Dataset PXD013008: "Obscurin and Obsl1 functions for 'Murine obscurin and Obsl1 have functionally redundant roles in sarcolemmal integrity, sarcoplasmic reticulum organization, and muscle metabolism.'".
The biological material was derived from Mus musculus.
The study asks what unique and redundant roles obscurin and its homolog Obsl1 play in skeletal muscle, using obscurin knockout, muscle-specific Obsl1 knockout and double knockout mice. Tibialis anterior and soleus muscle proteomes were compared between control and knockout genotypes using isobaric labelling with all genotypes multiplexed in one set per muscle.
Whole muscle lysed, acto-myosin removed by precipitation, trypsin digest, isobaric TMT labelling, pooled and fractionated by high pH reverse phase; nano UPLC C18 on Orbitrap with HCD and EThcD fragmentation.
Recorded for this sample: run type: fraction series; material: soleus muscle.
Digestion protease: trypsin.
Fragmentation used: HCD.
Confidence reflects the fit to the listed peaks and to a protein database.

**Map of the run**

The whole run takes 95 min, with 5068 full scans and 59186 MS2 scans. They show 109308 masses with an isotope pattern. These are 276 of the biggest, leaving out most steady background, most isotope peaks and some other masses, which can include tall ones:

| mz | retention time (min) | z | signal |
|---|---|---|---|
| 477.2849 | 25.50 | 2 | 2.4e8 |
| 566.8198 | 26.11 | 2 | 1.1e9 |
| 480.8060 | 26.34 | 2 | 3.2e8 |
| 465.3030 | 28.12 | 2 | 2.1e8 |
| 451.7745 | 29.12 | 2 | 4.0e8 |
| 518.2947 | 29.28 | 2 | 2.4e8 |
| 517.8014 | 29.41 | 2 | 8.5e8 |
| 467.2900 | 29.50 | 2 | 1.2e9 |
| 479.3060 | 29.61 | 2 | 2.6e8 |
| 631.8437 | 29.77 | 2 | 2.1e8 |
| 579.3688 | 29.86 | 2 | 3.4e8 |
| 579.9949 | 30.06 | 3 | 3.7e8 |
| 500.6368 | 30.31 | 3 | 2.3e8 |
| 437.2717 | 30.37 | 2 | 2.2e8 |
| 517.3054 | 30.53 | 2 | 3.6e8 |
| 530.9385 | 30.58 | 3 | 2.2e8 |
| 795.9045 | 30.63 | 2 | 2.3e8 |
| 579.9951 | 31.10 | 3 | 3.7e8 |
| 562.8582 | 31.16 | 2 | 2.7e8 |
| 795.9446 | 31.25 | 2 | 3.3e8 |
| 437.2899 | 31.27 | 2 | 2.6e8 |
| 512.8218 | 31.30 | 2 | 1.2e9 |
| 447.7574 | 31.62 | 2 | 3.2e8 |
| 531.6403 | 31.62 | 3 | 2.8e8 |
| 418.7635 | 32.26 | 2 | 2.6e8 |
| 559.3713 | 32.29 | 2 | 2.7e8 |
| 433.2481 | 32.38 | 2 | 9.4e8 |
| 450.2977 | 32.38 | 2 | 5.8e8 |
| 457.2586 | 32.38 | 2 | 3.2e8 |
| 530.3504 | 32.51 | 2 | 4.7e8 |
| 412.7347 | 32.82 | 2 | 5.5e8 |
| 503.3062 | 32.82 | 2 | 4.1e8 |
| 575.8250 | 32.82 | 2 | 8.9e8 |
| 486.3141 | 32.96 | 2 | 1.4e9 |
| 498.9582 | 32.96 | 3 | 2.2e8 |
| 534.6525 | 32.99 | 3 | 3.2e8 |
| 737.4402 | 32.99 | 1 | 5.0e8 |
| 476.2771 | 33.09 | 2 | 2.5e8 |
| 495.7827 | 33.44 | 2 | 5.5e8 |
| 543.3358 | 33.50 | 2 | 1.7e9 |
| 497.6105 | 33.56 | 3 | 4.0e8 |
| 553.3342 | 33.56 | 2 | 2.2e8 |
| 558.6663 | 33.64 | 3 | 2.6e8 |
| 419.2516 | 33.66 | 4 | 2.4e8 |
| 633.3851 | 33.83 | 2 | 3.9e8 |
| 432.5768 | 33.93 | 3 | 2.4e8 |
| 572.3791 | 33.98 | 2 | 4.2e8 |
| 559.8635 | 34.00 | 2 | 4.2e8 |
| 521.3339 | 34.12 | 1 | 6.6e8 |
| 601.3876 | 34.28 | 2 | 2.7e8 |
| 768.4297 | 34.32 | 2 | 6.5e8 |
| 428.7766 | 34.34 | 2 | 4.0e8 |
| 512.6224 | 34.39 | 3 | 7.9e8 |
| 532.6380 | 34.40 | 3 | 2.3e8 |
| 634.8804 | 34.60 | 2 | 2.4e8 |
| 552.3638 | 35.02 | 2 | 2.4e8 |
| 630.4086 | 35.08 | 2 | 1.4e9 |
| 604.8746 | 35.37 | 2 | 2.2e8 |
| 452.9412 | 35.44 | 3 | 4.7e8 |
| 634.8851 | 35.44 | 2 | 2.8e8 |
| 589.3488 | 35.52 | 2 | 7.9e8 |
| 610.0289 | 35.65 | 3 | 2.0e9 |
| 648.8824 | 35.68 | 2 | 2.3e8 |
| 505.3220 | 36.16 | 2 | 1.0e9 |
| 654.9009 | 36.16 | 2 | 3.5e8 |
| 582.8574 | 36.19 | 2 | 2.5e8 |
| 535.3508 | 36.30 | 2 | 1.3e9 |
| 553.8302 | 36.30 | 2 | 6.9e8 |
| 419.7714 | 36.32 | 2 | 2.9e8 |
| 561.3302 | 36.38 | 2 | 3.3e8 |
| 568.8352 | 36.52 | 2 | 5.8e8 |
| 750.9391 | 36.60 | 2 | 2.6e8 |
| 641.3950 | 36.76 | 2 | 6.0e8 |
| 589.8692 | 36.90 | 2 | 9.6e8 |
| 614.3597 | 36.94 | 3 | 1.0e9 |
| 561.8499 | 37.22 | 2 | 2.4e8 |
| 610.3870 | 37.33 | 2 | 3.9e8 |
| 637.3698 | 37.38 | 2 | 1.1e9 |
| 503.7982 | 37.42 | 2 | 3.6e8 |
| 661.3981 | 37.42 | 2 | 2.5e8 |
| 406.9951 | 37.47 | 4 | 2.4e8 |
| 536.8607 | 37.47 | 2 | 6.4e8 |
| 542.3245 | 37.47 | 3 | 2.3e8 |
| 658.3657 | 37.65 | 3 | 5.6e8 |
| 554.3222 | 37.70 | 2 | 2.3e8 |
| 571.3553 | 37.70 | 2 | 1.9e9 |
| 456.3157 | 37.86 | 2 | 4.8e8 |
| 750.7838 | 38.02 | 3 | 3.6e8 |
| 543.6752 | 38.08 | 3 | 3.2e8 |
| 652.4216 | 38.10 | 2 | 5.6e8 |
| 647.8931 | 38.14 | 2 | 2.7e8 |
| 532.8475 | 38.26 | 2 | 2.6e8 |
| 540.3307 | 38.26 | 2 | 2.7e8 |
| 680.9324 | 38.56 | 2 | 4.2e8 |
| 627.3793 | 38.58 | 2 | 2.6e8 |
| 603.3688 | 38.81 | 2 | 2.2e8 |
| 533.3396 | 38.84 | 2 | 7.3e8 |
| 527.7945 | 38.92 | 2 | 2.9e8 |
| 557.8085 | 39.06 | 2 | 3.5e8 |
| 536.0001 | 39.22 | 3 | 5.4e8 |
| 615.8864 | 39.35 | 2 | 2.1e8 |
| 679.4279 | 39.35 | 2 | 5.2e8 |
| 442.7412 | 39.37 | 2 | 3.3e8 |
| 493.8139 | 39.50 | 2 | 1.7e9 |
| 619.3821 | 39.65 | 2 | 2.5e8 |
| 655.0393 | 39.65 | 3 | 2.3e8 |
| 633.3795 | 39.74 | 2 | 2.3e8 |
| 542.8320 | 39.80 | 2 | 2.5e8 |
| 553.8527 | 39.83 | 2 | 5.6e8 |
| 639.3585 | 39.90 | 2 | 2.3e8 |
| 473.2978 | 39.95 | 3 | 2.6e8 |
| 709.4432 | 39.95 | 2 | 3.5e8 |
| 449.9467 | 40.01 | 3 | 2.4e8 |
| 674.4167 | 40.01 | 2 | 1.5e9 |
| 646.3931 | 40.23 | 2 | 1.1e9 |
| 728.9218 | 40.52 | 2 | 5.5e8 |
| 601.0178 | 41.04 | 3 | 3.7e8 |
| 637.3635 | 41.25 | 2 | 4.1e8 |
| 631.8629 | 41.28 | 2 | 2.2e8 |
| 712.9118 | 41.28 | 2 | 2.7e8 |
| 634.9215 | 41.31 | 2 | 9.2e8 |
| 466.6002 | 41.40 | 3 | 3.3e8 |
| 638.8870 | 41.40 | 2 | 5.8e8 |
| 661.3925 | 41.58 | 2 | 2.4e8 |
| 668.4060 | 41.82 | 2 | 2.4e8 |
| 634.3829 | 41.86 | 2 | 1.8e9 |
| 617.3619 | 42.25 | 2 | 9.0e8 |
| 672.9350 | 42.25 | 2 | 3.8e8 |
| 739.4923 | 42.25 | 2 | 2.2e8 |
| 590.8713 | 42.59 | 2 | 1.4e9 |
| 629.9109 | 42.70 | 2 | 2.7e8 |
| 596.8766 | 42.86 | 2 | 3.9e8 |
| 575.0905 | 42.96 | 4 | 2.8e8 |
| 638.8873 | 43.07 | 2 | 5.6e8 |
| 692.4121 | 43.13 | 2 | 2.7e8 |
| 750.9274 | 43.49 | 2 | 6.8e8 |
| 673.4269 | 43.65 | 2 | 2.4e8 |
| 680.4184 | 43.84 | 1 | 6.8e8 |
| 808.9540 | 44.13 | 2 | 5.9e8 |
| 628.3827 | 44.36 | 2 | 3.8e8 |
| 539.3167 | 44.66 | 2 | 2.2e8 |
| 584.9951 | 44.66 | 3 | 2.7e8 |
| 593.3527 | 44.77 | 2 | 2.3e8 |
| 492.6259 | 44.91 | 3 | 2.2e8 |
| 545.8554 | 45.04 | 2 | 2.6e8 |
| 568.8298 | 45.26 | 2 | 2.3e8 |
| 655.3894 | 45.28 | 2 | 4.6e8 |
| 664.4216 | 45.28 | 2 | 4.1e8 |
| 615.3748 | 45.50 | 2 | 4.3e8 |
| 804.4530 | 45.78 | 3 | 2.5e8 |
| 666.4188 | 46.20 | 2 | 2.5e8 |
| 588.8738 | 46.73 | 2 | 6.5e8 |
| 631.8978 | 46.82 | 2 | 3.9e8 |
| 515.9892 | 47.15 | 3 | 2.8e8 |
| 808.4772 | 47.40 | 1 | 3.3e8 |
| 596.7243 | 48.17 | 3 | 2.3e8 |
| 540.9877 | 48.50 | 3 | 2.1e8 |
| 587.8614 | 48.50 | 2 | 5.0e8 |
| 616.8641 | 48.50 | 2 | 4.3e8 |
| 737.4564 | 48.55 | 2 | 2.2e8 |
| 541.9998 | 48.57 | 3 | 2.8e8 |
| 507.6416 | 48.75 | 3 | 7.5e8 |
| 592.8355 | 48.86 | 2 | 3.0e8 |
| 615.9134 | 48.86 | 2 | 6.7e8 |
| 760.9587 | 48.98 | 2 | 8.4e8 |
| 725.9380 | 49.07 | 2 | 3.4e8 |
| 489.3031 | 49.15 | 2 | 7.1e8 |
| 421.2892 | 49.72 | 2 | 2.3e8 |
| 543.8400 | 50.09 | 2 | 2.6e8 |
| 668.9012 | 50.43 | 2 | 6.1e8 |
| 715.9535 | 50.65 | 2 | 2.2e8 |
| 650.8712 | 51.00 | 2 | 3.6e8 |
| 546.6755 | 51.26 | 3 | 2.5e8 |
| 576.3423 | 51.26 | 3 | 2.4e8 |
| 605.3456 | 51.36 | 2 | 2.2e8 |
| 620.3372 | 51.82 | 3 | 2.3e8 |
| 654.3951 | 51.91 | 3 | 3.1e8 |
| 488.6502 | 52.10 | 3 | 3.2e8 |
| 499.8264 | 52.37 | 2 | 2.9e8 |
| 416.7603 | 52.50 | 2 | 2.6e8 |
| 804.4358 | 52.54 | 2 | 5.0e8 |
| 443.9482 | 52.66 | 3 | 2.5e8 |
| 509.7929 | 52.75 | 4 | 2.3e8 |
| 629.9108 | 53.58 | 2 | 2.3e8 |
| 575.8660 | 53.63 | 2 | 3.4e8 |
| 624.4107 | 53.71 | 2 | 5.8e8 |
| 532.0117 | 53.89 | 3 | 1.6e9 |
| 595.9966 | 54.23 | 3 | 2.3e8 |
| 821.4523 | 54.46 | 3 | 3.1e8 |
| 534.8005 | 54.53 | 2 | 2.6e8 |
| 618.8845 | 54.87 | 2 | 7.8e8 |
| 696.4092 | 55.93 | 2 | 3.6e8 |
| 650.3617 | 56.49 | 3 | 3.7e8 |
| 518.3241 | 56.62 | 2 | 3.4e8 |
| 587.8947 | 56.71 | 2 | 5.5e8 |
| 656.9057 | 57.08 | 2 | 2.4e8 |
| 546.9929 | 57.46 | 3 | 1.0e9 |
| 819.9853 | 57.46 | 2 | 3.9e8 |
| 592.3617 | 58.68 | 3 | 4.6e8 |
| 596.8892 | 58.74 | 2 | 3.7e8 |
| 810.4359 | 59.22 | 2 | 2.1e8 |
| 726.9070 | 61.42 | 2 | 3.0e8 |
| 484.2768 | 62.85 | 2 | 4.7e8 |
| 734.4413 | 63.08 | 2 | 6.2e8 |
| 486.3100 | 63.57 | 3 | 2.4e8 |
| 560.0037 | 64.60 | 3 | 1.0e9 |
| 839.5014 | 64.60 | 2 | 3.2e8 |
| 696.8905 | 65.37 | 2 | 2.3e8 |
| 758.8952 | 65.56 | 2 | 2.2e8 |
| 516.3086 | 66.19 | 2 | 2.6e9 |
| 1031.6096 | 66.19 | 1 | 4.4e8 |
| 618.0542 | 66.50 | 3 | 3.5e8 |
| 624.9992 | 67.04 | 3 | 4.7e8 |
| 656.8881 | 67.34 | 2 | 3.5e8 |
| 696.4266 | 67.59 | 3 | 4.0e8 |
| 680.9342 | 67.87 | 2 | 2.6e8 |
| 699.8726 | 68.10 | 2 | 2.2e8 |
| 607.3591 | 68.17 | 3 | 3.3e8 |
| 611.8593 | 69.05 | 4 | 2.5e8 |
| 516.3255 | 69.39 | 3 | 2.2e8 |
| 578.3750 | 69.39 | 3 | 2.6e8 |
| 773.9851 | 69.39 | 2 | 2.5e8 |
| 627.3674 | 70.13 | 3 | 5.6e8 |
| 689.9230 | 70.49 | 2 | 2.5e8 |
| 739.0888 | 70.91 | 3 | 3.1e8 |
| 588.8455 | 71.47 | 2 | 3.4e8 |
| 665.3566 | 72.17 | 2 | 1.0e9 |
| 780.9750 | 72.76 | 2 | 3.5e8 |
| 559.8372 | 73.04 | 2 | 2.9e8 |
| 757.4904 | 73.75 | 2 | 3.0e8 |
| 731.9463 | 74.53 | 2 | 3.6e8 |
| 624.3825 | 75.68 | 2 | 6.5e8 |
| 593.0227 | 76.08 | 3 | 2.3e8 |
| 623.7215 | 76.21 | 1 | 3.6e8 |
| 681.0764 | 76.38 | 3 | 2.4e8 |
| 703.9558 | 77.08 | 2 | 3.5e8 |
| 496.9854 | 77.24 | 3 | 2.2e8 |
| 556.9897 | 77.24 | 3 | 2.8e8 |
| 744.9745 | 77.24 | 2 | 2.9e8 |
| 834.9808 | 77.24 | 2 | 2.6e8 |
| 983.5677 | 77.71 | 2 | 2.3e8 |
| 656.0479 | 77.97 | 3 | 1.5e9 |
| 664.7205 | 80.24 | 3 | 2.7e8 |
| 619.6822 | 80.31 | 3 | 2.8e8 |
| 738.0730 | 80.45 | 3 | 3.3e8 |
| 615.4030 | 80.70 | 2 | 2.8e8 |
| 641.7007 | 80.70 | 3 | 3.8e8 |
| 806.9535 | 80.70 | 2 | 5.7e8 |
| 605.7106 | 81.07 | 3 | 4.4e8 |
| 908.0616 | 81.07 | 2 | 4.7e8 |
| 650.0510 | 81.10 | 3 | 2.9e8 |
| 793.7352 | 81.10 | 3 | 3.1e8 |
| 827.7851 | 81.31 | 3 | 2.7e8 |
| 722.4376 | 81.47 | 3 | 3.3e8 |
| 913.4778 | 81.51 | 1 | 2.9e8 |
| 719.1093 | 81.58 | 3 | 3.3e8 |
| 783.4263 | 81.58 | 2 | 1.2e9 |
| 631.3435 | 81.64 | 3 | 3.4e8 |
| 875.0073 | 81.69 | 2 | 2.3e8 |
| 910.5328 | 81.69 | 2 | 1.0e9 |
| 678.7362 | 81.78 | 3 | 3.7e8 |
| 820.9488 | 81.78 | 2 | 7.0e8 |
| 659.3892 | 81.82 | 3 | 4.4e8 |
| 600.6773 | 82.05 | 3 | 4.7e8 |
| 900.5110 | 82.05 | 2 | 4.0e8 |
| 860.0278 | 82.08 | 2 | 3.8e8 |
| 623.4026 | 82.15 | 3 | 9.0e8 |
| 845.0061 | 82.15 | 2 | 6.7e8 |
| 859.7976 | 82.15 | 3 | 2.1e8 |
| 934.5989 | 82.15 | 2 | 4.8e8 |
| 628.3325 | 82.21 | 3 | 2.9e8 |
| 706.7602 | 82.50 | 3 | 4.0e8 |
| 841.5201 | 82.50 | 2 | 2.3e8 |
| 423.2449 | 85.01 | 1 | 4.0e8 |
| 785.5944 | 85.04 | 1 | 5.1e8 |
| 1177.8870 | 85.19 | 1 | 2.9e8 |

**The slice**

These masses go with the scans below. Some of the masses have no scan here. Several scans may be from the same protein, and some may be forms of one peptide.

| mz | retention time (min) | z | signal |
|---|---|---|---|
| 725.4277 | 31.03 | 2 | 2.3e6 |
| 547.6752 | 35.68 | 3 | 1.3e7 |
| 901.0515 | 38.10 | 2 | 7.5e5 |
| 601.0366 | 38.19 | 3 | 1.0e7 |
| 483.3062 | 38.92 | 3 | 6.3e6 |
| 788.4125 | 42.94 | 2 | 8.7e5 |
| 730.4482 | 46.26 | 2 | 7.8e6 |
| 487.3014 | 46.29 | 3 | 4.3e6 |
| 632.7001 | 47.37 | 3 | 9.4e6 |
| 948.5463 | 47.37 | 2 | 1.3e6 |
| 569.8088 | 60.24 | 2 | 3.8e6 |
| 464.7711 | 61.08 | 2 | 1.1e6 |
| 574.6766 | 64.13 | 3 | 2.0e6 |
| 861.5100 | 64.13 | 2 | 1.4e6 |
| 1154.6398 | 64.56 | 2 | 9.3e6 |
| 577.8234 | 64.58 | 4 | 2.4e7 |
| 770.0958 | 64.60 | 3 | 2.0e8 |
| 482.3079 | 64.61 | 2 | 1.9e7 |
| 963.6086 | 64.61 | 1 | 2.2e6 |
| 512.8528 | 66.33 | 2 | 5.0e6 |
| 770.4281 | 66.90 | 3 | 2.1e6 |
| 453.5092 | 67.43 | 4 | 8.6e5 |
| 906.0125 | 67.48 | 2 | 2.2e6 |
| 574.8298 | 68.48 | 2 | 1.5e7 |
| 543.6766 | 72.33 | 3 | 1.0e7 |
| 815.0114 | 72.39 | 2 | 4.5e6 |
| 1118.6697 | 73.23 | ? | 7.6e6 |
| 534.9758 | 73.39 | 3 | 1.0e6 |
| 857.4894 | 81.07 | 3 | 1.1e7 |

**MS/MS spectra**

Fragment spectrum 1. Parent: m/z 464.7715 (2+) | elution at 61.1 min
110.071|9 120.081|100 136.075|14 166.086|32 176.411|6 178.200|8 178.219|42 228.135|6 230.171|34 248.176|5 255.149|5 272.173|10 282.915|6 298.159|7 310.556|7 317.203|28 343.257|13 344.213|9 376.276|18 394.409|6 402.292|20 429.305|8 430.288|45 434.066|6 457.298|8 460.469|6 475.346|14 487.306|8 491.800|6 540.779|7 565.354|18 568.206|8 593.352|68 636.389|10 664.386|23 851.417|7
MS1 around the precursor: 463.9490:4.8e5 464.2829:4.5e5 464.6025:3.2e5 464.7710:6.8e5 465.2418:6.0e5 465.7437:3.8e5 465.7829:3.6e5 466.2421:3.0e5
Ion assignments: no ion series assigned
Possible identities: no peptide assigned

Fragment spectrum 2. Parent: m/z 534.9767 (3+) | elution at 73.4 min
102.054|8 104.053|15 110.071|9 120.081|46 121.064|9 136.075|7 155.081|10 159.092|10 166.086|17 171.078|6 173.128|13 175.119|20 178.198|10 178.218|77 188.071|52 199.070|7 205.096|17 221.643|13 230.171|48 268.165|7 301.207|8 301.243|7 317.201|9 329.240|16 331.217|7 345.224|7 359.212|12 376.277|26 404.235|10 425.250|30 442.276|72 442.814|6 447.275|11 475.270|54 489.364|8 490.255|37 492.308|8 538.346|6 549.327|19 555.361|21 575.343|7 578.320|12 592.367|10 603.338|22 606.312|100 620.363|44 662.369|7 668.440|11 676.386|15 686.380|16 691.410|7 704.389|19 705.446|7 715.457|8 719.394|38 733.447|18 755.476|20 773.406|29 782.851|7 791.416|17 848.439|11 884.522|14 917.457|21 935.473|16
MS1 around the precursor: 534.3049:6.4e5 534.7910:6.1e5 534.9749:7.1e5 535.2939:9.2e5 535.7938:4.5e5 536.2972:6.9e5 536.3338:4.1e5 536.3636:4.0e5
Ion assignments: 606.312 b4, 442.276 y4, 475.270 b3, 230.171 intact tag, 719.394 b5, 425.250 y4-17, 555.361 y5, 917.457 b7-18, 175.119 y1, 755.476 y7, 935.473 b7, 104.053 immonium M, 884.522 y8, 221.643 y4(2+), 578.320 a4, 848.439 b6, 668.440 y6, 447.275 a3, 404.235 b2, 317.201 b1, 102.054 immonium E, 268.165 int(LPG), 345.224 y3
Possible identities:
  [+229.1629]-SSAMLESLLPGIR (confident)

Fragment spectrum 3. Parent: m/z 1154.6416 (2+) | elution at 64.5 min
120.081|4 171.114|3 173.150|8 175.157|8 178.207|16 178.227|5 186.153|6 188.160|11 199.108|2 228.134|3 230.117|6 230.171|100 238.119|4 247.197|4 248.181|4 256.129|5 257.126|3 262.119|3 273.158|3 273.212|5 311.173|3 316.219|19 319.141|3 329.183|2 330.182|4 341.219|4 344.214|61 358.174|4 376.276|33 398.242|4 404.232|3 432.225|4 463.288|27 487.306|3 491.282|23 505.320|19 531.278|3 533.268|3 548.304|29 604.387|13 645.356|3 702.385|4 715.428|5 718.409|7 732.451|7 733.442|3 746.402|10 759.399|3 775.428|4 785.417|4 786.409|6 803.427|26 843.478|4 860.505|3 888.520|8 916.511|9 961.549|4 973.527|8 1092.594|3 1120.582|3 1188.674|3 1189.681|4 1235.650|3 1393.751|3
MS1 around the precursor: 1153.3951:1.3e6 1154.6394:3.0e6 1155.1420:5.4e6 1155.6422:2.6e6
Ion assignments: 230.171 intact tag, 344.214 b1, 376.276 y1, 548.304 b3, 463.288 a2, 803.427 b6, 491.282 b2, 316.219 a1, 505.320 y2, 604.387 y3, 746.402 b5, 916.511 b7, 973.527 b8, 888.520 a7, 732.451 y4, 718.409 a5, 256.129 int(GPT), 238.119 int(GPT-18), 961.549 y6, 775.428 a6, 843.478 y5-17, 1189.681 y9 M+1, 358.174 int(TQQ), 120.081 immonium F, 785.417 b6-18, 487.306 y2-18, 531.278 b3-17, 860.505 y5, 171.114 int(GI), 645.356 b4, 1188.674 y9, 319.141 int(GFGG), 262.119 int(GFG), 257.126 int(QQ), 228.134 int(QV), 329.183 int(TGIG), 199.108 int(PT)
Possible identities:
  [+229.1629]-NFGPTGIGFGGLTQQVEK[+229.1629] (confident)

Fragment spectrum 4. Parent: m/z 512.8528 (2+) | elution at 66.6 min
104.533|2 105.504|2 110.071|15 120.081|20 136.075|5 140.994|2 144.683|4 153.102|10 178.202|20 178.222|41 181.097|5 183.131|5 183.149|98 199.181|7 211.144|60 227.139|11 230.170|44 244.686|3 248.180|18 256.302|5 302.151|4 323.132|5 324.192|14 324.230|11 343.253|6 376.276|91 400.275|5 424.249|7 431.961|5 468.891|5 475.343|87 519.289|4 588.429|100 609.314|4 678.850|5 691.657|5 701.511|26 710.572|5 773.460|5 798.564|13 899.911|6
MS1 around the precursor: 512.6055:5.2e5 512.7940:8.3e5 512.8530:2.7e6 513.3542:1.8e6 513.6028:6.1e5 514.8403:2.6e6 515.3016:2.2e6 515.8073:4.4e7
Ion assignments: 588.429 y3, 183.149 int(LP-28), 376.276 y1, 475.343 y2, 211.144 int(LP), 230.170 intact tag, 701.511 y4, 324.192 b3, 798.564 y5, 227.139 b2, 324.230 int(LPI)
Possible identities:
  [+42.0106]-ALPIIVK[+229.1629] (confident)

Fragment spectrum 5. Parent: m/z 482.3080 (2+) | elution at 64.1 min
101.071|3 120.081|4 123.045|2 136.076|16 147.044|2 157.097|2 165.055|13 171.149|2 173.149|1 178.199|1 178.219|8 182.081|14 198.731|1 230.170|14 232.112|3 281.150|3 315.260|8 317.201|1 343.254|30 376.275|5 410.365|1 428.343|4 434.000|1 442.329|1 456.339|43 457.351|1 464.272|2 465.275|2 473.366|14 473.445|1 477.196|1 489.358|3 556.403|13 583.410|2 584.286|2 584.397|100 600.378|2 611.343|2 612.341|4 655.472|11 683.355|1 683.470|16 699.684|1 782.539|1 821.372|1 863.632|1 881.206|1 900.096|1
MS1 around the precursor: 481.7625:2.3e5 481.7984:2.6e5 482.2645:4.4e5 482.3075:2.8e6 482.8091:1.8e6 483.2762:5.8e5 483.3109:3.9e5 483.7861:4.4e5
Ion assignments: 343.254 b1, 136.076 immonium Y, 683.470 b5, 230.170 intact tag, 182.081 y1, 655.472 a5, 315.260 a1, 281.150 y2, 465.275 y4, 782.539 b6, 442.329 b2
Possible identities:
  [+229.1629]-LVGAIVY (fairly confident)

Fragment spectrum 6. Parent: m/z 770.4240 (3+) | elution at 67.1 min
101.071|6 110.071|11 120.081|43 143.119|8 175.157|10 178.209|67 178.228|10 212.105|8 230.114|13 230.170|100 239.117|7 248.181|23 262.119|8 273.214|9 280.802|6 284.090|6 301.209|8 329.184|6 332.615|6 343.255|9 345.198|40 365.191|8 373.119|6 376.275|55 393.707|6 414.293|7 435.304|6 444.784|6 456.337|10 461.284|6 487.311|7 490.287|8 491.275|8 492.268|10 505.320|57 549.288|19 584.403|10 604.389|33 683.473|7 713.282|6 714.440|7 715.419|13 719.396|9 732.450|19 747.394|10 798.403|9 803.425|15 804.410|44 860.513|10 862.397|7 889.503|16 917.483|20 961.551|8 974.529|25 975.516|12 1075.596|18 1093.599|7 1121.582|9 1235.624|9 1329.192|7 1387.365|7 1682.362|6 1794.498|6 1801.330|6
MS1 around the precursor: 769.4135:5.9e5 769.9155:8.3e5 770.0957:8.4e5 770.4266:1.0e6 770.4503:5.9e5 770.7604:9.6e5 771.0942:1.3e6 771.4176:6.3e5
Against scan 3, this peptide measures about 0.98 Da heavier. Recurring here: that scan's y1, y2, y3, y4, y5 and y6. Moved by the same mass: that scan's b1 to 345.198, b2 to 492.268, b3 to 549.288, b5 to 747.394, b6 to 804.410.
Ion assignments: 230.170 intact tag, 505.320 y2, 376.275 y1, 804.410 b6, 120.081 immonium F, 345.198 b1, 604.389 y3, 974.529 b8, 917.483 b7, 732.450 y4, 549.288 b3, 889.503 a7, 230.114 int(TQ), 715.419 y4-17, 747.394 b5, 492.268 b2, 860.513 y5, 1121.582 b9, 1235.624 b11, 719.396 a5, 262.119 int(GFG), 961.551 y6, 212.105 int(TQ-18), 714.440 y4-18, 487.311 y2-18, 101.071 immonium Q, 329.184 int(TGIG)
Possible identities:
  [+229.1629]-N[+0.9840]FGPTGIGFGGLTQQVEK[+229.1629] (confident)

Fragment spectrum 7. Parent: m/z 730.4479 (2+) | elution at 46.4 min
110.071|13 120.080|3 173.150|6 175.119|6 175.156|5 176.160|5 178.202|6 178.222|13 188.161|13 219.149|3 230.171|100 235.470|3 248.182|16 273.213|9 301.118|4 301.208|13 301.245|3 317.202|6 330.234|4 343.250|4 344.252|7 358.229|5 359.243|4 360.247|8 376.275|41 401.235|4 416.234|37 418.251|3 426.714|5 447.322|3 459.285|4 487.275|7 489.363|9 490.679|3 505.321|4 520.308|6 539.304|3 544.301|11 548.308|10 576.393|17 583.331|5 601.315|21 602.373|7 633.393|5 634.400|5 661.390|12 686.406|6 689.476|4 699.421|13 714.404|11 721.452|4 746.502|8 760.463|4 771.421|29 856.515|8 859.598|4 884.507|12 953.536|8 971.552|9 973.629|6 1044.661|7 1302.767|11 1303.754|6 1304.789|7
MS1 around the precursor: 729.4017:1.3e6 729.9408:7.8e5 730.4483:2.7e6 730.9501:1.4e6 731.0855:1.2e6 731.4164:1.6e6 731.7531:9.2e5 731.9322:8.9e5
Ion assignments: 230.171 intact tag, 376.275 y1, 416.234 b2, 771.421 b7, 601.315 b5, 576.393 y3, 301.208 b1, 884.507 b8, 714.404 b6, 544.301 b4, 971.552 b9, 489.363 y2, 273.213 a1, 746.502 y5, 856.515 a8, 953.536 b9-18, 487.275 b3, 1044.661 y9, 686.406 a6, 973.629 y8, 689.476 y4, 301.118 int(DAGG), 359.243 y1-17, 721.452 p-18(2+), 859.598 y6, 459.285 a3
Possible identities:
  [+229.1629]-ADAGGLGISIK[+229.1629] (confident)

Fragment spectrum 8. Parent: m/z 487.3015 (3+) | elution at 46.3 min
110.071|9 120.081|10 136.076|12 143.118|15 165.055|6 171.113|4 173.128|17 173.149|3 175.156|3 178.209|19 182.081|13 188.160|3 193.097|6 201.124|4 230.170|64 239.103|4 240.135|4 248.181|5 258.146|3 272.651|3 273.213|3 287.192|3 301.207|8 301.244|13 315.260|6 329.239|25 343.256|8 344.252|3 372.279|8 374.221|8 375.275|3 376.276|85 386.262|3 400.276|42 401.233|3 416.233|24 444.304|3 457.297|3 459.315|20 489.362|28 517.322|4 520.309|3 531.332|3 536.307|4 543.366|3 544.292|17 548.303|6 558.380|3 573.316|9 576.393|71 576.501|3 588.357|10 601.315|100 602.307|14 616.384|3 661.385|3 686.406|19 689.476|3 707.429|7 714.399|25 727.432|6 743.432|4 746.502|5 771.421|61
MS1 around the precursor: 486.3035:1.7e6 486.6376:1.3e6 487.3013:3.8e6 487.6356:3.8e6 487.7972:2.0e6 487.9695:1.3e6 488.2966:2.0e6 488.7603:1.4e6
Same neutral mass as scan 7, at another charge and at about the same time. Recurring here: scan 7's b5, b6, b7, y1, y2, y3, y4 and y5.
Ion assignments: 601.315 b5, 376.276 y1, 576.393 y3, 230.170 intact tag, 771.421 b7, 489.362 y2, 714.399 b6, 416.233 b2, 686.406 a6, 173.128 int(IS-28), 544.292 b4, 143.118 int(GL-28), 573.316 a5, 301.207 b1, 746.502 y5, 201.124 int(IS), 171.113 int(GL), 240.135 int(GIS-18), 689.476 y4, 273.213 a1, 558.380 y3-18, 258.146 int(GIS)
Possible identities:
  [+229.1629]-ADAGGLGISIK[+229.1629] (confident)

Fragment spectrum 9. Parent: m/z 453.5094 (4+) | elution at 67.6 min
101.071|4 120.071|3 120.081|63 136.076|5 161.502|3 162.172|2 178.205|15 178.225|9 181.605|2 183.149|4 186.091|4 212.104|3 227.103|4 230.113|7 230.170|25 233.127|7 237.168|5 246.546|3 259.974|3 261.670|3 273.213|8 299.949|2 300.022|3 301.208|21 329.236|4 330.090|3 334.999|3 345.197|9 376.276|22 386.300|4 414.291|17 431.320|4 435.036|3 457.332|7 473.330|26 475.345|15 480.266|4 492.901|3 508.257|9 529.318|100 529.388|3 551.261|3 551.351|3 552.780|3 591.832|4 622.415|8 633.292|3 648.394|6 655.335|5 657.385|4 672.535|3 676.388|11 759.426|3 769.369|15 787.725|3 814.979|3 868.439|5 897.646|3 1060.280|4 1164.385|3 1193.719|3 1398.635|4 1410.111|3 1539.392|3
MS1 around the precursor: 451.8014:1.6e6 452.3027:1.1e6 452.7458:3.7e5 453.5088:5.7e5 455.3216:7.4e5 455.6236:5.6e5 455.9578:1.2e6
Ion assignments: 120.081 immonium F, 473.330 y2, 230.170 intact tag, 376.276 y1, 769.369 b4, 508.257 b2, 345.197 b1, 868.439 b5, 655.335 b3, 237.168 y2(2+), 136.076 immonium Y, 480.266 a2
Possible identities:
  [+229.1629]-DYFNVPYPLPK[+229.1629] (confident)

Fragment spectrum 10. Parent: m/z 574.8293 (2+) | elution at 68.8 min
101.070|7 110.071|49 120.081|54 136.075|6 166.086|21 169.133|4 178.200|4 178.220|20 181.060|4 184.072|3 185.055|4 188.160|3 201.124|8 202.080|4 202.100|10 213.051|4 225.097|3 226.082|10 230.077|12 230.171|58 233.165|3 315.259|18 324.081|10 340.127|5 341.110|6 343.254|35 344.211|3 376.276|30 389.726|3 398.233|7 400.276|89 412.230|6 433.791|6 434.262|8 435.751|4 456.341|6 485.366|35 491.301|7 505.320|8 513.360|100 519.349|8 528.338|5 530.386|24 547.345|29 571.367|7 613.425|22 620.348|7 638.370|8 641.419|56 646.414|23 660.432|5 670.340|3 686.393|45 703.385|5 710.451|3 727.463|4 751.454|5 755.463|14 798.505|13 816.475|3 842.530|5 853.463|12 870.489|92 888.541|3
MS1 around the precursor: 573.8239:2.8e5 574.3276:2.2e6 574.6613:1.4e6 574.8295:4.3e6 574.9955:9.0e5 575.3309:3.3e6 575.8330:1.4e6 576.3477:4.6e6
Ion assignments: 513.360 b3, 870.489 b6, 400.276 b2, 230.171 intact tag, 641.419 b4, 120.081 immonium F, 485.366 a3, 343.254 b1, 613.425 a4, 166.086 y1, 315.259 a1, 755.463 b5, 853.463 b6-17, 230.077 int(ND), 101.070 immonium Q, 202.080 int(ND-28), 727.463 a5
Possible identities:
  [+229.1629]-LGLQNDLF (confident)

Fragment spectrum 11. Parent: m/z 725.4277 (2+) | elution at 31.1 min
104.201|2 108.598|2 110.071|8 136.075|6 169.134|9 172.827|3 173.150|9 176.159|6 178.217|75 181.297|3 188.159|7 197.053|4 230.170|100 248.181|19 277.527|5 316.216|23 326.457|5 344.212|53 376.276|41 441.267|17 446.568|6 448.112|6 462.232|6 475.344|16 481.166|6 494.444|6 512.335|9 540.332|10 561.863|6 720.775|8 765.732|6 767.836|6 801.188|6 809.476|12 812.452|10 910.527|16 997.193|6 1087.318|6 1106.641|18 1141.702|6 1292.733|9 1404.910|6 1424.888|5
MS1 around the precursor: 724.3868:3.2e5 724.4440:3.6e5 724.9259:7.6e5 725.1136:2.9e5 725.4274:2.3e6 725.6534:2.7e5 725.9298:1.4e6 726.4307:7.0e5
Ion assignments: 230.170 intact tag, 344.212 b1, 376.276 y1, 316.216 a1, 1106.641 y8, 441.267 b2, 475.344 y2, 910.527 y6, 809.476 y5, 812.452 b6, 540.332 b3, 512.335 a3, 136.075 immonium Y
Possible identities:
  [+229.1629]-NPVTGNYVK[+229.1629] (confident)

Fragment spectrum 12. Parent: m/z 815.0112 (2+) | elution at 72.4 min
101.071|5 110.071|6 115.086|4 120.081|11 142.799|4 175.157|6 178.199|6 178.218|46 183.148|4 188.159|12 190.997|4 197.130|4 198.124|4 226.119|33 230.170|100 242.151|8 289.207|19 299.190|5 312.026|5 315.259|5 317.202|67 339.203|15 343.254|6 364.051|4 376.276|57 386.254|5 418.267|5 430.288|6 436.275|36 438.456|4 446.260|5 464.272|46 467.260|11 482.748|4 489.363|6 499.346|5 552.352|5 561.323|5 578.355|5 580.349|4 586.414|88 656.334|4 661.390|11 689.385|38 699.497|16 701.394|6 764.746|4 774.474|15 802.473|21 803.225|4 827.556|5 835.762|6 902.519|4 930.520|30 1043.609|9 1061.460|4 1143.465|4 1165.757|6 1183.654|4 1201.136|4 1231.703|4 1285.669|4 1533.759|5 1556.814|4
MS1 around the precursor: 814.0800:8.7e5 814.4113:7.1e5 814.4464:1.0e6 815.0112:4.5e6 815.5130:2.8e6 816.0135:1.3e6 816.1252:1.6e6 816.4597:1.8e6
Ion assignments: 230.170 intact tag, 586.414 y3, 317.202 b1, 376.276 y1, 464.272 b2, 689.385 b4, 436.275 a2, 226.119 int(PQ), 930.520 b6, 802.473 b5, 289.207 a1, 699.497 y4, 339.203 int(PQI), 774.474 a5, 467.260 int(PQIQ), 661.390 a4, 120.081 immonium F, 1043.609 b7, 242.151 int(QI), 489.363 y2, 1165.757 y8, 561.323 b3, 101.071 immonium Q, 827.556 y5, 446.260 b2-18, 198.124 int(PQ-28), 580.349 int(PQIQL)
Possible identities:
  [+229.1629]-SFPQIQLPLK[+229.1629] (confident)

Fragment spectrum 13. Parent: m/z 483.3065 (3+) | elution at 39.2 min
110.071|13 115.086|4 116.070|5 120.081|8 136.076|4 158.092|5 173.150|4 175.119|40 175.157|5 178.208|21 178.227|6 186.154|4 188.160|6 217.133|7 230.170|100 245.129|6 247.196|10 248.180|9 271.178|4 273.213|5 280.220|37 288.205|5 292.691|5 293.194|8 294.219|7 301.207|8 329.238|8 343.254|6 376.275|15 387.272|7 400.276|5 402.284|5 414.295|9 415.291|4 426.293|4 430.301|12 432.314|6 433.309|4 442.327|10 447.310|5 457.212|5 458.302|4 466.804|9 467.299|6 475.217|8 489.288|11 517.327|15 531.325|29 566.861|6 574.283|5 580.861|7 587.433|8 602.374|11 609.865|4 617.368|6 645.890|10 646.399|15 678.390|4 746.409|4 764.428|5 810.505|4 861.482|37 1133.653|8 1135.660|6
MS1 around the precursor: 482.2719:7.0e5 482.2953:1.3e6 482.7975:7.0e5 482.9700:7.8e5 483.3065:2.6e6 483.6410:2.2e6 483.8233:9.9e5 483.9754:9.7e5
Ion assignments: 230.170 intact tag, 175.119 y1, 861.482 y7, 531.325 b5(2+), 466.804 b4(2+), 120.081 immonium F, 587.433 b1, 475.217 int(PFTE), 294.219 b1(2+), 387.272 y3, 580.861 b6(2+), 617.368 y5, 764.428 y6, 158.092 y1-17, 288.205 y2, 746.409 y6-18, 271.178 y2-17
Possible identities:
  [+229.1629]-K[+229.1629]PFTEVIR (confident)

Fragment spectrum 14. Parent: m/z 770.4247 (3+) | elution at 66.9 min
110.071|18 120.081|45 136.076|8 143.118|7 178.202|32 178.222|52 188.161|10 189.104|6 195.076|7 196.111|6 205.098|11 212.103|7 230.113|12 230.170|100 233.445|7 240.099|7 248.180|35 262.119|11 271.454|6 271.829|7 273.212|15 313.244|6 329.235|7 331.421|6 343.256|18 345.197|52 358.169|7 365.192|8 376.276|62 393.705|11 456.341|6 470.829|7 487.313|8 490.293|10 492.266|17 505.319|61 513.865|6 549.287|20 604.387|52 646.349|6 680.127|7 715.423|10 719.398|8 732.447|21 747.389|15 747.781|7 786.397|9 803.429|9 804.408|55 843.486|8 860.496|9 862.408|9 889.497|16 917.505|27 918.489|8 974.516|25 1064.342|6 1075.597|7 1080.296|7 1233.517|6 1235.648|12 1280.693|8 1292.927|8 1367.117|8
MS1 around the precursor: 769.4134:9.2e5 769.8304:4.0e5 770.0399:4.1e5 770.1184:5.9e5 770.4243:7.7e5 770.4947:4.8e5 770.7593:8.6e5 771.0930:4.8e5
The same precursor as scan 6 and at about the same time. Recurring here: scan 6's b3, b5, b6, b8, y1, y2, y3 and y4.
Ion assignments: 230.170 intact tag, 376.276 y1, 505.319 y2, 804.408 b6, 345.197 b1, 604.387 y3, 120.081 immonium F, 974.516 b8, 732.447 y4, 549.287 b3, 492.266 b2, 747.389 b5, 230.113 int(TQ), 205.098 int(FG), 262.119 int(GFG), 715.423 y4-17, 786.397 b6-18, 487.313 y2-18, 843.486 y5-17, 719.398 a5, 212.103 int(TQ-18)
Possible identities:
  [+229.1629]-N[+0.9840]FGPTGIGFGGLTQQVEK[+229.1629] (confident)

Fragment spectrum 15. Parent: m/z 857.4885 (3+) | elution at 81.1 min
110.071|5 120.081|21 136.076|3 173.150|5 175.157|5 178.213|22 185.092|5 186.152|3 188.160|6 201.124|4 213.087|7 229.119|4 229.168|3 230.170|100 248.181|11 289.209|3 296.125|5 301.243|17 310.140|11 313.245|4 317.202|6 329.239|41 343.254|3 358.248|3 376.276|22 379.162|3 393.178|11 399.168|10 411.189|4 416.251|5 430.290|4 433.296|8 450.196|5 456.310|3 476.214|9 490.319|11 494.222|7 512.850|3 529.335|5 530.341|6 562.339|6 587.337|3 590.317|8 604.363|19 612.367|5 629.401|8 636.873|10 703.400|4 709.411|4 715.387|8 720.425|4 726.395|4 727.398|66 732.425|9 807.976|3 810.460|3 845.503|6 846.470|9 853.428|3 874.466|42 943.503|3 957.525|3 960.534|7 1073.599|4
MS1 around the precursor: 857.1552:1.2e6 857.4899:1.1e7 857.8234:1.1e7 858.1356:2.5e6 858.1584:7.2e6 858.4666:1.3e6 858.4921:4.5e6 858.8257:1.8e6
Ion assignments: 230.170 intact tag, 376.276 y1, 120.081 immonium F, 636.873 b7(2+), 433.296 y2, 590.317 b3, 317.202 b1, 562.339 y3, 430.290 b2, 709.411 y4, 703.400 b4, 289.209 a1, 810.460 y5, 957.525 y6
Possible identities:
  [+229.1629]-SLC[+57.0215]LK[+229.1629]PDLLDFTFEGK[+229.1629] (confident)

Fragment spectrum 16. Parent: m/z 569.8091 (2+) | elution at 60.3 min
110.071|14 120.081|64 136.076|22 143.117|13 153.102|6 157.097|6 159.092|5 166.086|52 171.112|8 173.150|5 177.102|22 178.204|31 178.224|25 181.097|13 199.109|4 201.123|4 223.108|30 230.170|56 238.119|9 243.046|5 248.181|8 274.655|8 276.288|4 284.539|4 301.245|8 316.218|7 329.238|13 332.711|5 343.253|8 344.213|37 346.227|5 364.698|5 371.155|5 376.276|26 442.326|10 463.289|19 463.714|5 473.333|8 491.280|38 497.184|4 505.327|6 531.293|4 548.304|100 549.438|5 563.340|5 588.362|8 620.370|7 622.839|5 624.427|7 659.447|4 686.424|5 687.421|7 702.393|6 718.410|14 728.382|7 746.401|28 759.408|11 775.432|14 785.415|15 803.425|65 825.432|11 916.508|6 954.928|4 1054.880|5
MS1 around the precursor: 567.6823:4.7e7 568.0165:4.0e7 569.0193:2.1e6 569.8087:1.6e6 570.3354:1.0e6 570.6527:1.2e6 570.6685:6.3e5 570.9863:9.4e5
Relative to scan 3, the neutral mass is about 1169.66 Da lighter. Recurring here: scan 3's b1, b2, b3, b5, b6 and b7.
Ion assignments: 548.304 b3, 803.425 b6, 120.081 immonium F, 230.170 intact tag, 166.086 y1, 491.280 b2, 344.213 b1, 223.108 y2, 746.401 b5, 463.289 a2, 785.415 b6-18, 775.432 a6, 718.410 a5, 143.117 int(GI-28), 181.097 int(PT-18), 171.112 int(GI), 316.218 a1, 916.508 b7, 199.109 int(PT)
Possible identities:
  [+229.1629]-NFGPTGIGF (confident)

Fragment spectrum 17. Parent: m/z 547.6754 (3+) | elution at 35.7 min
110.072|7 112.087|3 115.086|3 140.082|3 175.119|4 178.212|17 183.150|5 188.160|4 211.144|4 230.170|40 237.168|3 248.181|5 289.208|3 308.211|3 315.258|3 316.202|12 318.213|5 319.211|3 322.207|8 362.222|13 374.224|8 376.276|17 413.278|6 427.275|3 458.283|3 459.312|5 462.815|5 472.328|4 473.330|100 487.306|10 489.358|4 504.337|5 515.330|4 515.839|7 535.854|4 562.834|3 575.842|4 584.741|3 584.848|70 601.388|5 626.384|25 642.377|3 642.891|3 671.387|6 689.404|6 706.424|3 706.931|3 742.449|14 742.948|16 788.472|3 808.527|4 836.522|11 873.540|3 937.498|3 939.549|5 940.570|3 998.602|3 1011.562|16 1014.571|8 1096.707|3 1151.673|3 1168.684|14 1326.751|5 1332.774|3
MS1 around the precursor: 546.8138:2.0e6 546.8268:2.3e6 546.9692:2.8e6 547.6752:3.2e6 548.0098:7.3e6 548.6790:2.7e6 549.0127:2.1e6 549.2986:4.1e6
Ion assignments: 473.330 y2, 584.848 b9(2+), 230.170 intact tag, 626.384 b4-17, 376.276 y1, 1168.684 b9, 362.222 b5-17(2+), 836.522 b6-17, 487.306 b3, 374.224 b2, 322.207 b4(2+), 671.387 y4-18, 689.404 y4, 459.312 a3, 183.150 int(PL-28), 211.144 int(PL), 575.842 b9-18(2+), 237.168 y2(2+), 1151.673 b9-17, 112.087 immonium R-17, 788.472 y5, 998.602 y7, 289.208 a1, 427.275 b6(2+)
Possible identities:
  [+229.1629]-SGIRPLVTDPK[+229.1629] (confident)

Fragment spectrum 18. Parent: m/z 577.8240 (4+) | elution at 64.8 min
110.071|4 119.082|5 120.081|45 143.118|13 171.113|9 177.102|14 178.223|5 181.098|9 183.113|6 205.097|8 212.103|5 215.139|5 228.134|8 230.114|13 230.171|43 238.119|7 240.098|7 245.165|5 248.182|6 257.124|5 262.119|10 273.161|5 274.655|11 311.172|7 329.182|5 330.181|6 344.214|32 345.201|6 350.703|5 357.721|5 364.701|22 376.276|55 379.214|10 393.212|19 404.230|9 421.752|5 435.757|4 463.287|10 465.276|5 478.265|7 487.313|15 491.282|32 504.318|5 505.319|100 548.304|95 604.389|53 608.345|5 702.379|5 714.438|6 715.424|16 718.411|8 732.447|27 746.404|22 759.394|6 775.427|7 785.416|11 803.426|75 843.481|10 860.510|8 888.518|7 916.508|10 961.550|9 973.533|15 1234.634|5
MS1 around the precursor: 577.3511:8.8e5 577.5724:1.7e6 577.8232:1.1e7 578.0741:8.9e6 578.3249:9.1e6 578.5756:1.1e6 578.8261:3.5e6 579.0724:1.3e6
Same neutral mass as scan 3, in a different charge state and at about the same time. The peaks in common include that scan's b7, b8, y1, y2, y3, y4, y5 and y6.
Ion assignments: 505.319 y2, 548.304 b3, 803.426 b6, 376.276 y1, 604.389 y3, 120.081 immonium F, 230.171 intact tag, 491.282 b2, 344.214 b1, 732.447 y4, 746.404 b5, 715.424 y4-17, 973.533 b8, 487.313 y2-18, 177.102 int(FG-28), 230.114 int(TQ), 143.118 int(GI-28), 785.416 b6-18, 843.481 y5-17, 463.287 a2, 916.508 b7, 262.119 int(GFG), 961.550 y6, 171.113 int(GI), 228.134 int(QV), 860.510 y5, 205.097 int(FG), 718.411 a5, 888.518 a7, 775.427 a6, 714.438 y4-18, 421.752 y5-18(2+), 357.721 y4-18(2+), 1234.634 b11, 212.103 int(TQ-18), 329.182 int(TGIG), 257.124 int(QQ), 215.139 int(LT)
Possible identities:
  [+229.1629]-NFGPTGIGFGGLTQQVEK[+229.1629] (confident)

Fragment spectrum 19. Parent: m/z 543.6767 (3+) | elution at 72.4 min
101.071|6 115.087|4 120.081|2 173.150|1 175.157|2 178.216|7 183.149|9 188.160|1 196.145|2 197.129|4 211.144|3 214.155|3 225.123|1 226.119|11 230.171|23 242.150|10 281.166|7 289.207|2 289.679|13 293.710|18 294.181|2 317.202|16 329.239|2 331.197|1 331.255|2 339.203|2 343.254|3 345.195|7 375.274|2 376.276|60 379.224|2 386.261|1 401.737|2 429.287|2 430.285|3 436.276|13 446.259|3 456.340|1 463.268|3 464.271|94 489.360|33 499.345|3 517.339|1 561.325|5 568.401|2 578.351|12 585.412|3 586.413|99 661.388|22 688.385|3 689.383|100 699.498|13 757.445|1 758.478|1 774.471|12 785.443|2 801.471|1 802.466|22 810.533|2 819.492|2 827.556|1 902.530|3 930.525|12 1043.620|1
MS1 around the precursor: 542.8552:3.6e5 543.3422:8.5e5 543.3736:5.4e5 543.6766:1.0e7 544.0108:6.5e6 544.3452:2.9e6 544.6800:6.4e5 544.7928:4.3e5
Same neutral mass as scan 12, in a different charge state and at about the same time. The peaks in common include scan 12's b4, b5, b6, y1, y2, y3, y4 and y5.
Ion assignments: 689.383 b4, 586.413 y3, 464.271 b2, 376.276 y1, 489.360 y2, 230.171 intact tag, 661.388 a4, 802.466 b5, 293.710 y3(2+), 317.202 b1, 699.498 y4, 436.276 a2, 930.525 b6, 774.471 a5, 226.119 int(PQ), 242.150 int(QI), 183.149 int(LP-28), 101.071 immonium Q, 561.325 b3, 214.155 int(QI-28), 446.259 b2-18, 902.530 a6, 211.144 int(LP), 289.207 a1, 810.533 y5-17, 120.081 immonium F, 568.401 y3-18, 785.443 b5-17, 339.203 int(PQI), 827.556 y5
Possible identities:
  [+229.1629]-SFPQIQLPLK[+229.1629] (confident)

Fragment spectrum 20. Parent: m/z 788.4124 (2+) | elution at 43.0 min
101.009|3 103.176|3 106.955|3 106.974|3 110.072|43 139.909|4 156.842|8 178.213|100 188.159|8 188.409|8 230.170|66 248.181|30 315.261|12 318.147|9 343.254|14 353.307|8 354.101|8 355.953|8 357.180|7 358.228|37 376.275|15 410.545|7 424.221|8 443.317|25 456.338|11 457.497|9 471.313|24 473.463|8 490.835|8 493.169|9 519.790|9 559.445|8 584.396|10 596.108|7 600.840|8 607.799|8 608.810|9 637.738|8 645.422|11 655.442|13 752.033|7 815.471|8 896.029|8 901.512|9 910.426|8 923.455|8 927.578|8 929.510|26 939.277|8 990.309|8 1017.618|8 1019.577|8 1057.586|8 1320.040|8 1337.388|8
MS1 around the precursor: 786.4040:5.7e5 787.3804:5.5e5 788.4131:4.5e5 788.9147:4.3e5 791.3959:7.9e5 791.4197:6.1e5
Ion assignments: 230.170 intact tag, 110.072 immonium H, 929.510 b7, 343.254 b1, 655.442 b4, 315.261 a1, 456.338 b2, 584.396 b3, 901.512 a7, 815.471 b5
Possible identities:
  [+229.1629]-ILQAC[+57.0215]GGHSLGAY (tentative)

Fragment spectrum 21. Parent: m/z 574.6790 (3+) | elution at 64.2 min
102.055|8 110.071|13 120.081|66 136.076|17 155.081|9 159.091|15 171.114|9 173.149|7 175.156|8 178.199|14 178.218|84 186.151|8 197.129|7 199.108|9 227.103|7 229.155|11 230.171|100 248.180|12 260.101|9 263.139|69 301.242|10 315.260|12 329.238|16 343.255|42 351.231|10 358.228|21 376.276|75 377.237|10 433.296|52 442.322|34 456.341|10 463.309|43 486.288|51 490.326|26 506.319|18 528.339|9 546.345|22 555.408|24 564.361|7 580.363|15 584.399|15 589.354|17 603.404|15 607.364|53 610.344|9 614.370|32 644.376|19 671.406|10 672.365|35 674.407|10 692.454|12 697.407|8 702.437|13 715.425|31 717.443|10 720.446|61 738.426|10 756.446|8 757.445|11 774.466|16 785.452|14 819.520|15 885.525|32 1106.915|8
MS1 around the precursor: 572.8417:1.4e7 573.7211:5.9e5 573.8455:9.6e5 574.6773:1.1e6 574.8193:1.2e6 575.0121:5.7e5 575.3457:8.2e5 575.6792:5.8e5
Ion assignments: 230.171 intact tag, 376.276 y1, 120.081 immonium F, 433.296 y2, 442.322 b2, 885.525 b7, 614.370 b4, 715.425 b5, 329.238 b1, 580.363 y3, 301.242 a1, 738.426 y5, 697.407 y12(2+)
Possible identities:
  [+229.1629]-VLGDTLGVGTFGK[+229.1629] (confident)

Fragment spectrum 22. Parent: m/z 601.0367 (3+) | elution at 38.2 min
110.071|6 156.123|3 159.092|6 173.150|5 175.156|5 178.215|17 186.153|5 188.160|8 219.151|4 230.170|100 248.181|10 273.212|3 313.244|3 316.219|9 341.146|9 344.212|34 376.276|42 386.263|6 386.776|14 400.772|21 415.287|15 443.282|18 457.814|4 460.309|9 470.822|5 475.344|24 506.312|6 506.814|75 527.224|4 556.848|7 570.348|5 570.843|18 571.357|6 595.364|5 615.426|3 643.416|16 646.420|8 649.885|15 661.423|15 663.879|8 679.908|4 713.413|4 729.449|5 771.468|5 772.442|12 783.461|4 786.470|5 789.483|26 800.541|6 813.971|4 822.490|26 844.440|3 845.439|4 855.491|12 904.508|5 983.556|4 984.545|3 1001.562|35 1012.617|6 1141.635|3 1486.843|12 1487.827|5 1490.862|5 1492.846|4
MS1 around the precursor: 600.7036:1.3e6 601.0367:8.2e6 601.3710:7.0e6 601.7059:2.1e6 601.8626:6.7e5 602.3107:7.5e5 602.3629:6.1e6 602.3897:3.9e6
Ion assignments: 230.170 intact tag, 506.814 b5(2+), 376.276 y1, 1001.562 y6, 344.212 b1, 789.483 y4, 475.344 y2, 400.772 b3(2+), 570.843 b6(2+), 443.282 b2, 643.416 y3-18, 661.423 y3, 415.287 a2, 341.146 int(PDQ), 316.219 a1, 663.879 b7(2+), 800.541 b3, 159.092 immonium W, 1012.617 b5, 595.364 p-17(3+), 771.468 y4-18, 729.449 y8(2+), 570.348 int(K[+229.1629]PD), 904.508 y5, 983.556 y6-18, 679.908 y7(2+), 713.413 b8(2+), 527.224 int(PDQW)
Possible identities:
  [+229.1629]-NVK[+229.1629]PDQWVK[+229.1629] (confident)

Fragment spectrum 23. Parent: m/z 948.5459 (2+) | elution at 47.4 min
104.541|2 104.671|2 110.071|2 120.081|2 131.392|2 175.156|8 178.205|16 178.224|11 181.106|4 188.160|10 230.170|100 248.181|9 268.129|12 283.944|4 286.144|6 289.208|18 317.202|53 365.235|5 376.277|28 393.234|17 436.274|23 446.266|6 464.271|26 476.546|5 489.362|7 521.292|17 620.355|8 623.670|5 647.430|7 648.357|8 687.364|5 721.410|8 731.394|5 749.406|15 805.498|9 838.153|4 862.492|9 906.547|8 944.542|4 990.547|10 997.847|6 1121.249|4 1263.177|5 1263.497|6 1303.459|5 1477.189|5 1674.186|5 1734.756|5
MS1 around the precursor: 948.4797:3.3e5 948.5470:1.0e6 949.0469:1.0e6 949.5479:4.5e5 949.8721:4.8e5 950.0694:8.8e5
Ion assignments: 230.170 intact tag, 317.202 b1, 376.277 y1, 464.271 b2, 436.274 a2, 289.208 a1, 749.406 b5, 990.547 b7, 862.492 b6, 805.498 y6, 906.547 y7, 648.357 b4, 721.410 a5, 489.362 y2, 647.430 y4, 731.394 b5-18, 120.081 immonium F
Possible identities:
  [+229.1629]-SFPSTLQTGTGTLK[+229.1629] (confident)

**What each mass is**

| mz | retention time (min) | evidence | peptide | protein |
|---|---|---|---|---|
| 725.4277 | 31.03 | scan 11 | [+229.1629]-NPVTGNYVK[+229.1629] | Prkaa2 |
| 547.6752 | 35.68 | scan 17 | [+229.1629]-SGIRPLVTDPK[+229.1629] | Gpd2 |
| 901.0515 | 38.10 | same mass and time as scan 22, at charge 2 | [+229.1629]-NVK[+229.1629]PDQWVK[+229.1629] | Npepps |
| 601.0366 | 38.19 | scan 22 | [+229.1629]-NVK[+229.1629]PDQWVK[+229.1629] | Npepps |
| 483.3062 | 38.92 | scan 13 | [+229.1629]-K[+229.1629]PFTEVIR | Gpt (or a close relative) |
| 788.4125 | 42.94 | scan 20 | [+229.1629]-ILQAC[+57.0215]GGHSLGAY (uncertain) | Gpt, if the peptide is right |
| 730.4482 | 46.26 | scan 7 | [+229.1629]-ADAGGLGISIK[+229.1629] | Snta1 |
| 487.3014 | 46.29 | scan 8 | [+229.1629]-ADAGGLGISIK[+229.1629] | Snta1 |
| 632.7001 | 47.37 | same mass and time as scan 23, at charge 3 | [+229.1629]-SFPSTLQTGTGTLK[+229.1629] | Npepps |
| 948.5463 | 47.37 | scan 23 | [+229.1629]-SFPSTLQTGTGTLK[+229.1629] | Npepps |
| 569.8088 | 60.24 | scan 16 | [+229.1629]-NFGPTGIGF | Csrp3 |
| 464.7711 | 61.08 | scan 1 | unknown | - |
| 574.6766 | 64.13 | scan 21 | [+229.1629]-VLGDTLGVGTFGK[+229.1629] | Prkaa2 |
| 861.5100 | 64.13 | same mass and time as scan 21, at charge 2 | [+229.1629]-VLGDTLGVGTFGK[+229.1629] | Prkaa2 |
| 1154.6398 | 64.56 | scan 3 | [+229.1629]-NFGPTGIGFGGLTQQVEK[+229.1629] | Csrp3 |
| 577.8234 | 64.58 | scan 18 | [+229.1629]-NFGPTGIGFGGLTQQVEK[+229.1629] | Csrp3 |
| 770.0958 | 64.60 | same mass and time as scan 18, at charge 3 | [+229.1629]-NFGPTGIGFGGLTQQVEK[+229.1629] | Csrp3 |
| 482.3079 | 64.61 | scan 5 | [+229.1629]-LVGAIVY | Gpd2 |
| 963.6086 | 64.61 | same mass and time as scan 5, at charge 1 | [+229.1629]-LVGAIVY | Gpd2 |
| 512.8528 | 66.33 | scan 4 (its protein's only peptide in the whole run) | [+42.0106]-ALPIIVK[+229.1629] | Ublcp1 (rests on one peptide) |
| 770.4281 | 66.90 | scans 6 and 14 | [+229.1629]-N[+0.9840]FGPTGIGFGGLTQQVEK[+229.1629] | Csrp3 |
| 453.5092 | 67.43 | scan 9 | [+229.1629]-DYFNVPYPLPK[+229.1629] | Npepps |
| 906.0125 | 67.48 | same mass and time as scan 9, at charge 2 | [+229.1629]-DYFNVPYPLPK[+229.1629] | Npepps |
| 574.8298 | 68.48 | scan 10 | [+229.1629]-LGLQNDLF | Npepps |
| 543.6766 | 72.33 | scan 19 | [+229.1629]-SFPQIQLPLK[+229.1629] | Gpt |
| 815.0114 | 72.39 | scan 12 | [+229.1629]-SFPQIQLPLK[+229.1629] | Gpt |
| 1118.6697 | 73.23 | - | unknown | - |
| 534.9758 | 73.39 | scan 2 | [+229.1629]-SSAMLESLLPGIR | Npepps |
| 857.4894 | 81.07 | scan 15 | [+229.1629]-SLC[+57.0215]LK[+229.1629]PDLLDFTFEGK[+229.1629] | Npepps |

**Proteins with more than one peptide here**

- Scans 2, 9, 10, 15, 22 and 23: 6 peptides of Puromycin-sensitive aminopeptidase (Npepps, Q11011). These scans cover residues 65-80, 133-146, 295-305, 573-581, 595-607 and 617-624 of its 920 residues.
- Scans 3, 6, 14, 16 and 18: 2 peptides of Cysteine and glycine-rich protein 3 (Csrp3, P50462). These scans cover residues 175-192 of its 194 residues.
- Scans 5 and 17: 2 peptides of Glycerol-3-phosphate dehydrogenase, mitochondrial (Gpd2, Q64521). These scans cover residues 212-218 and 399-409 of its 727 residues.
- Scans 11 and 21: 2 peptides of 5'-AMP-activated protein kinase catalytic subunit alpha-2 (Prkaa2, Q8BRK8). These scans cover residues 17-29 and 444-452 of its 552 residues.
- Scans 12, 13 and 19: 2 peptides of Alanine aminotransferase 1 (Gpt, Q8QZR5). These scans cover residues 58-65 and 414-423 of its 496 residues. 1 of the peptides could also come from a close relative. Scan 20 may belong here too.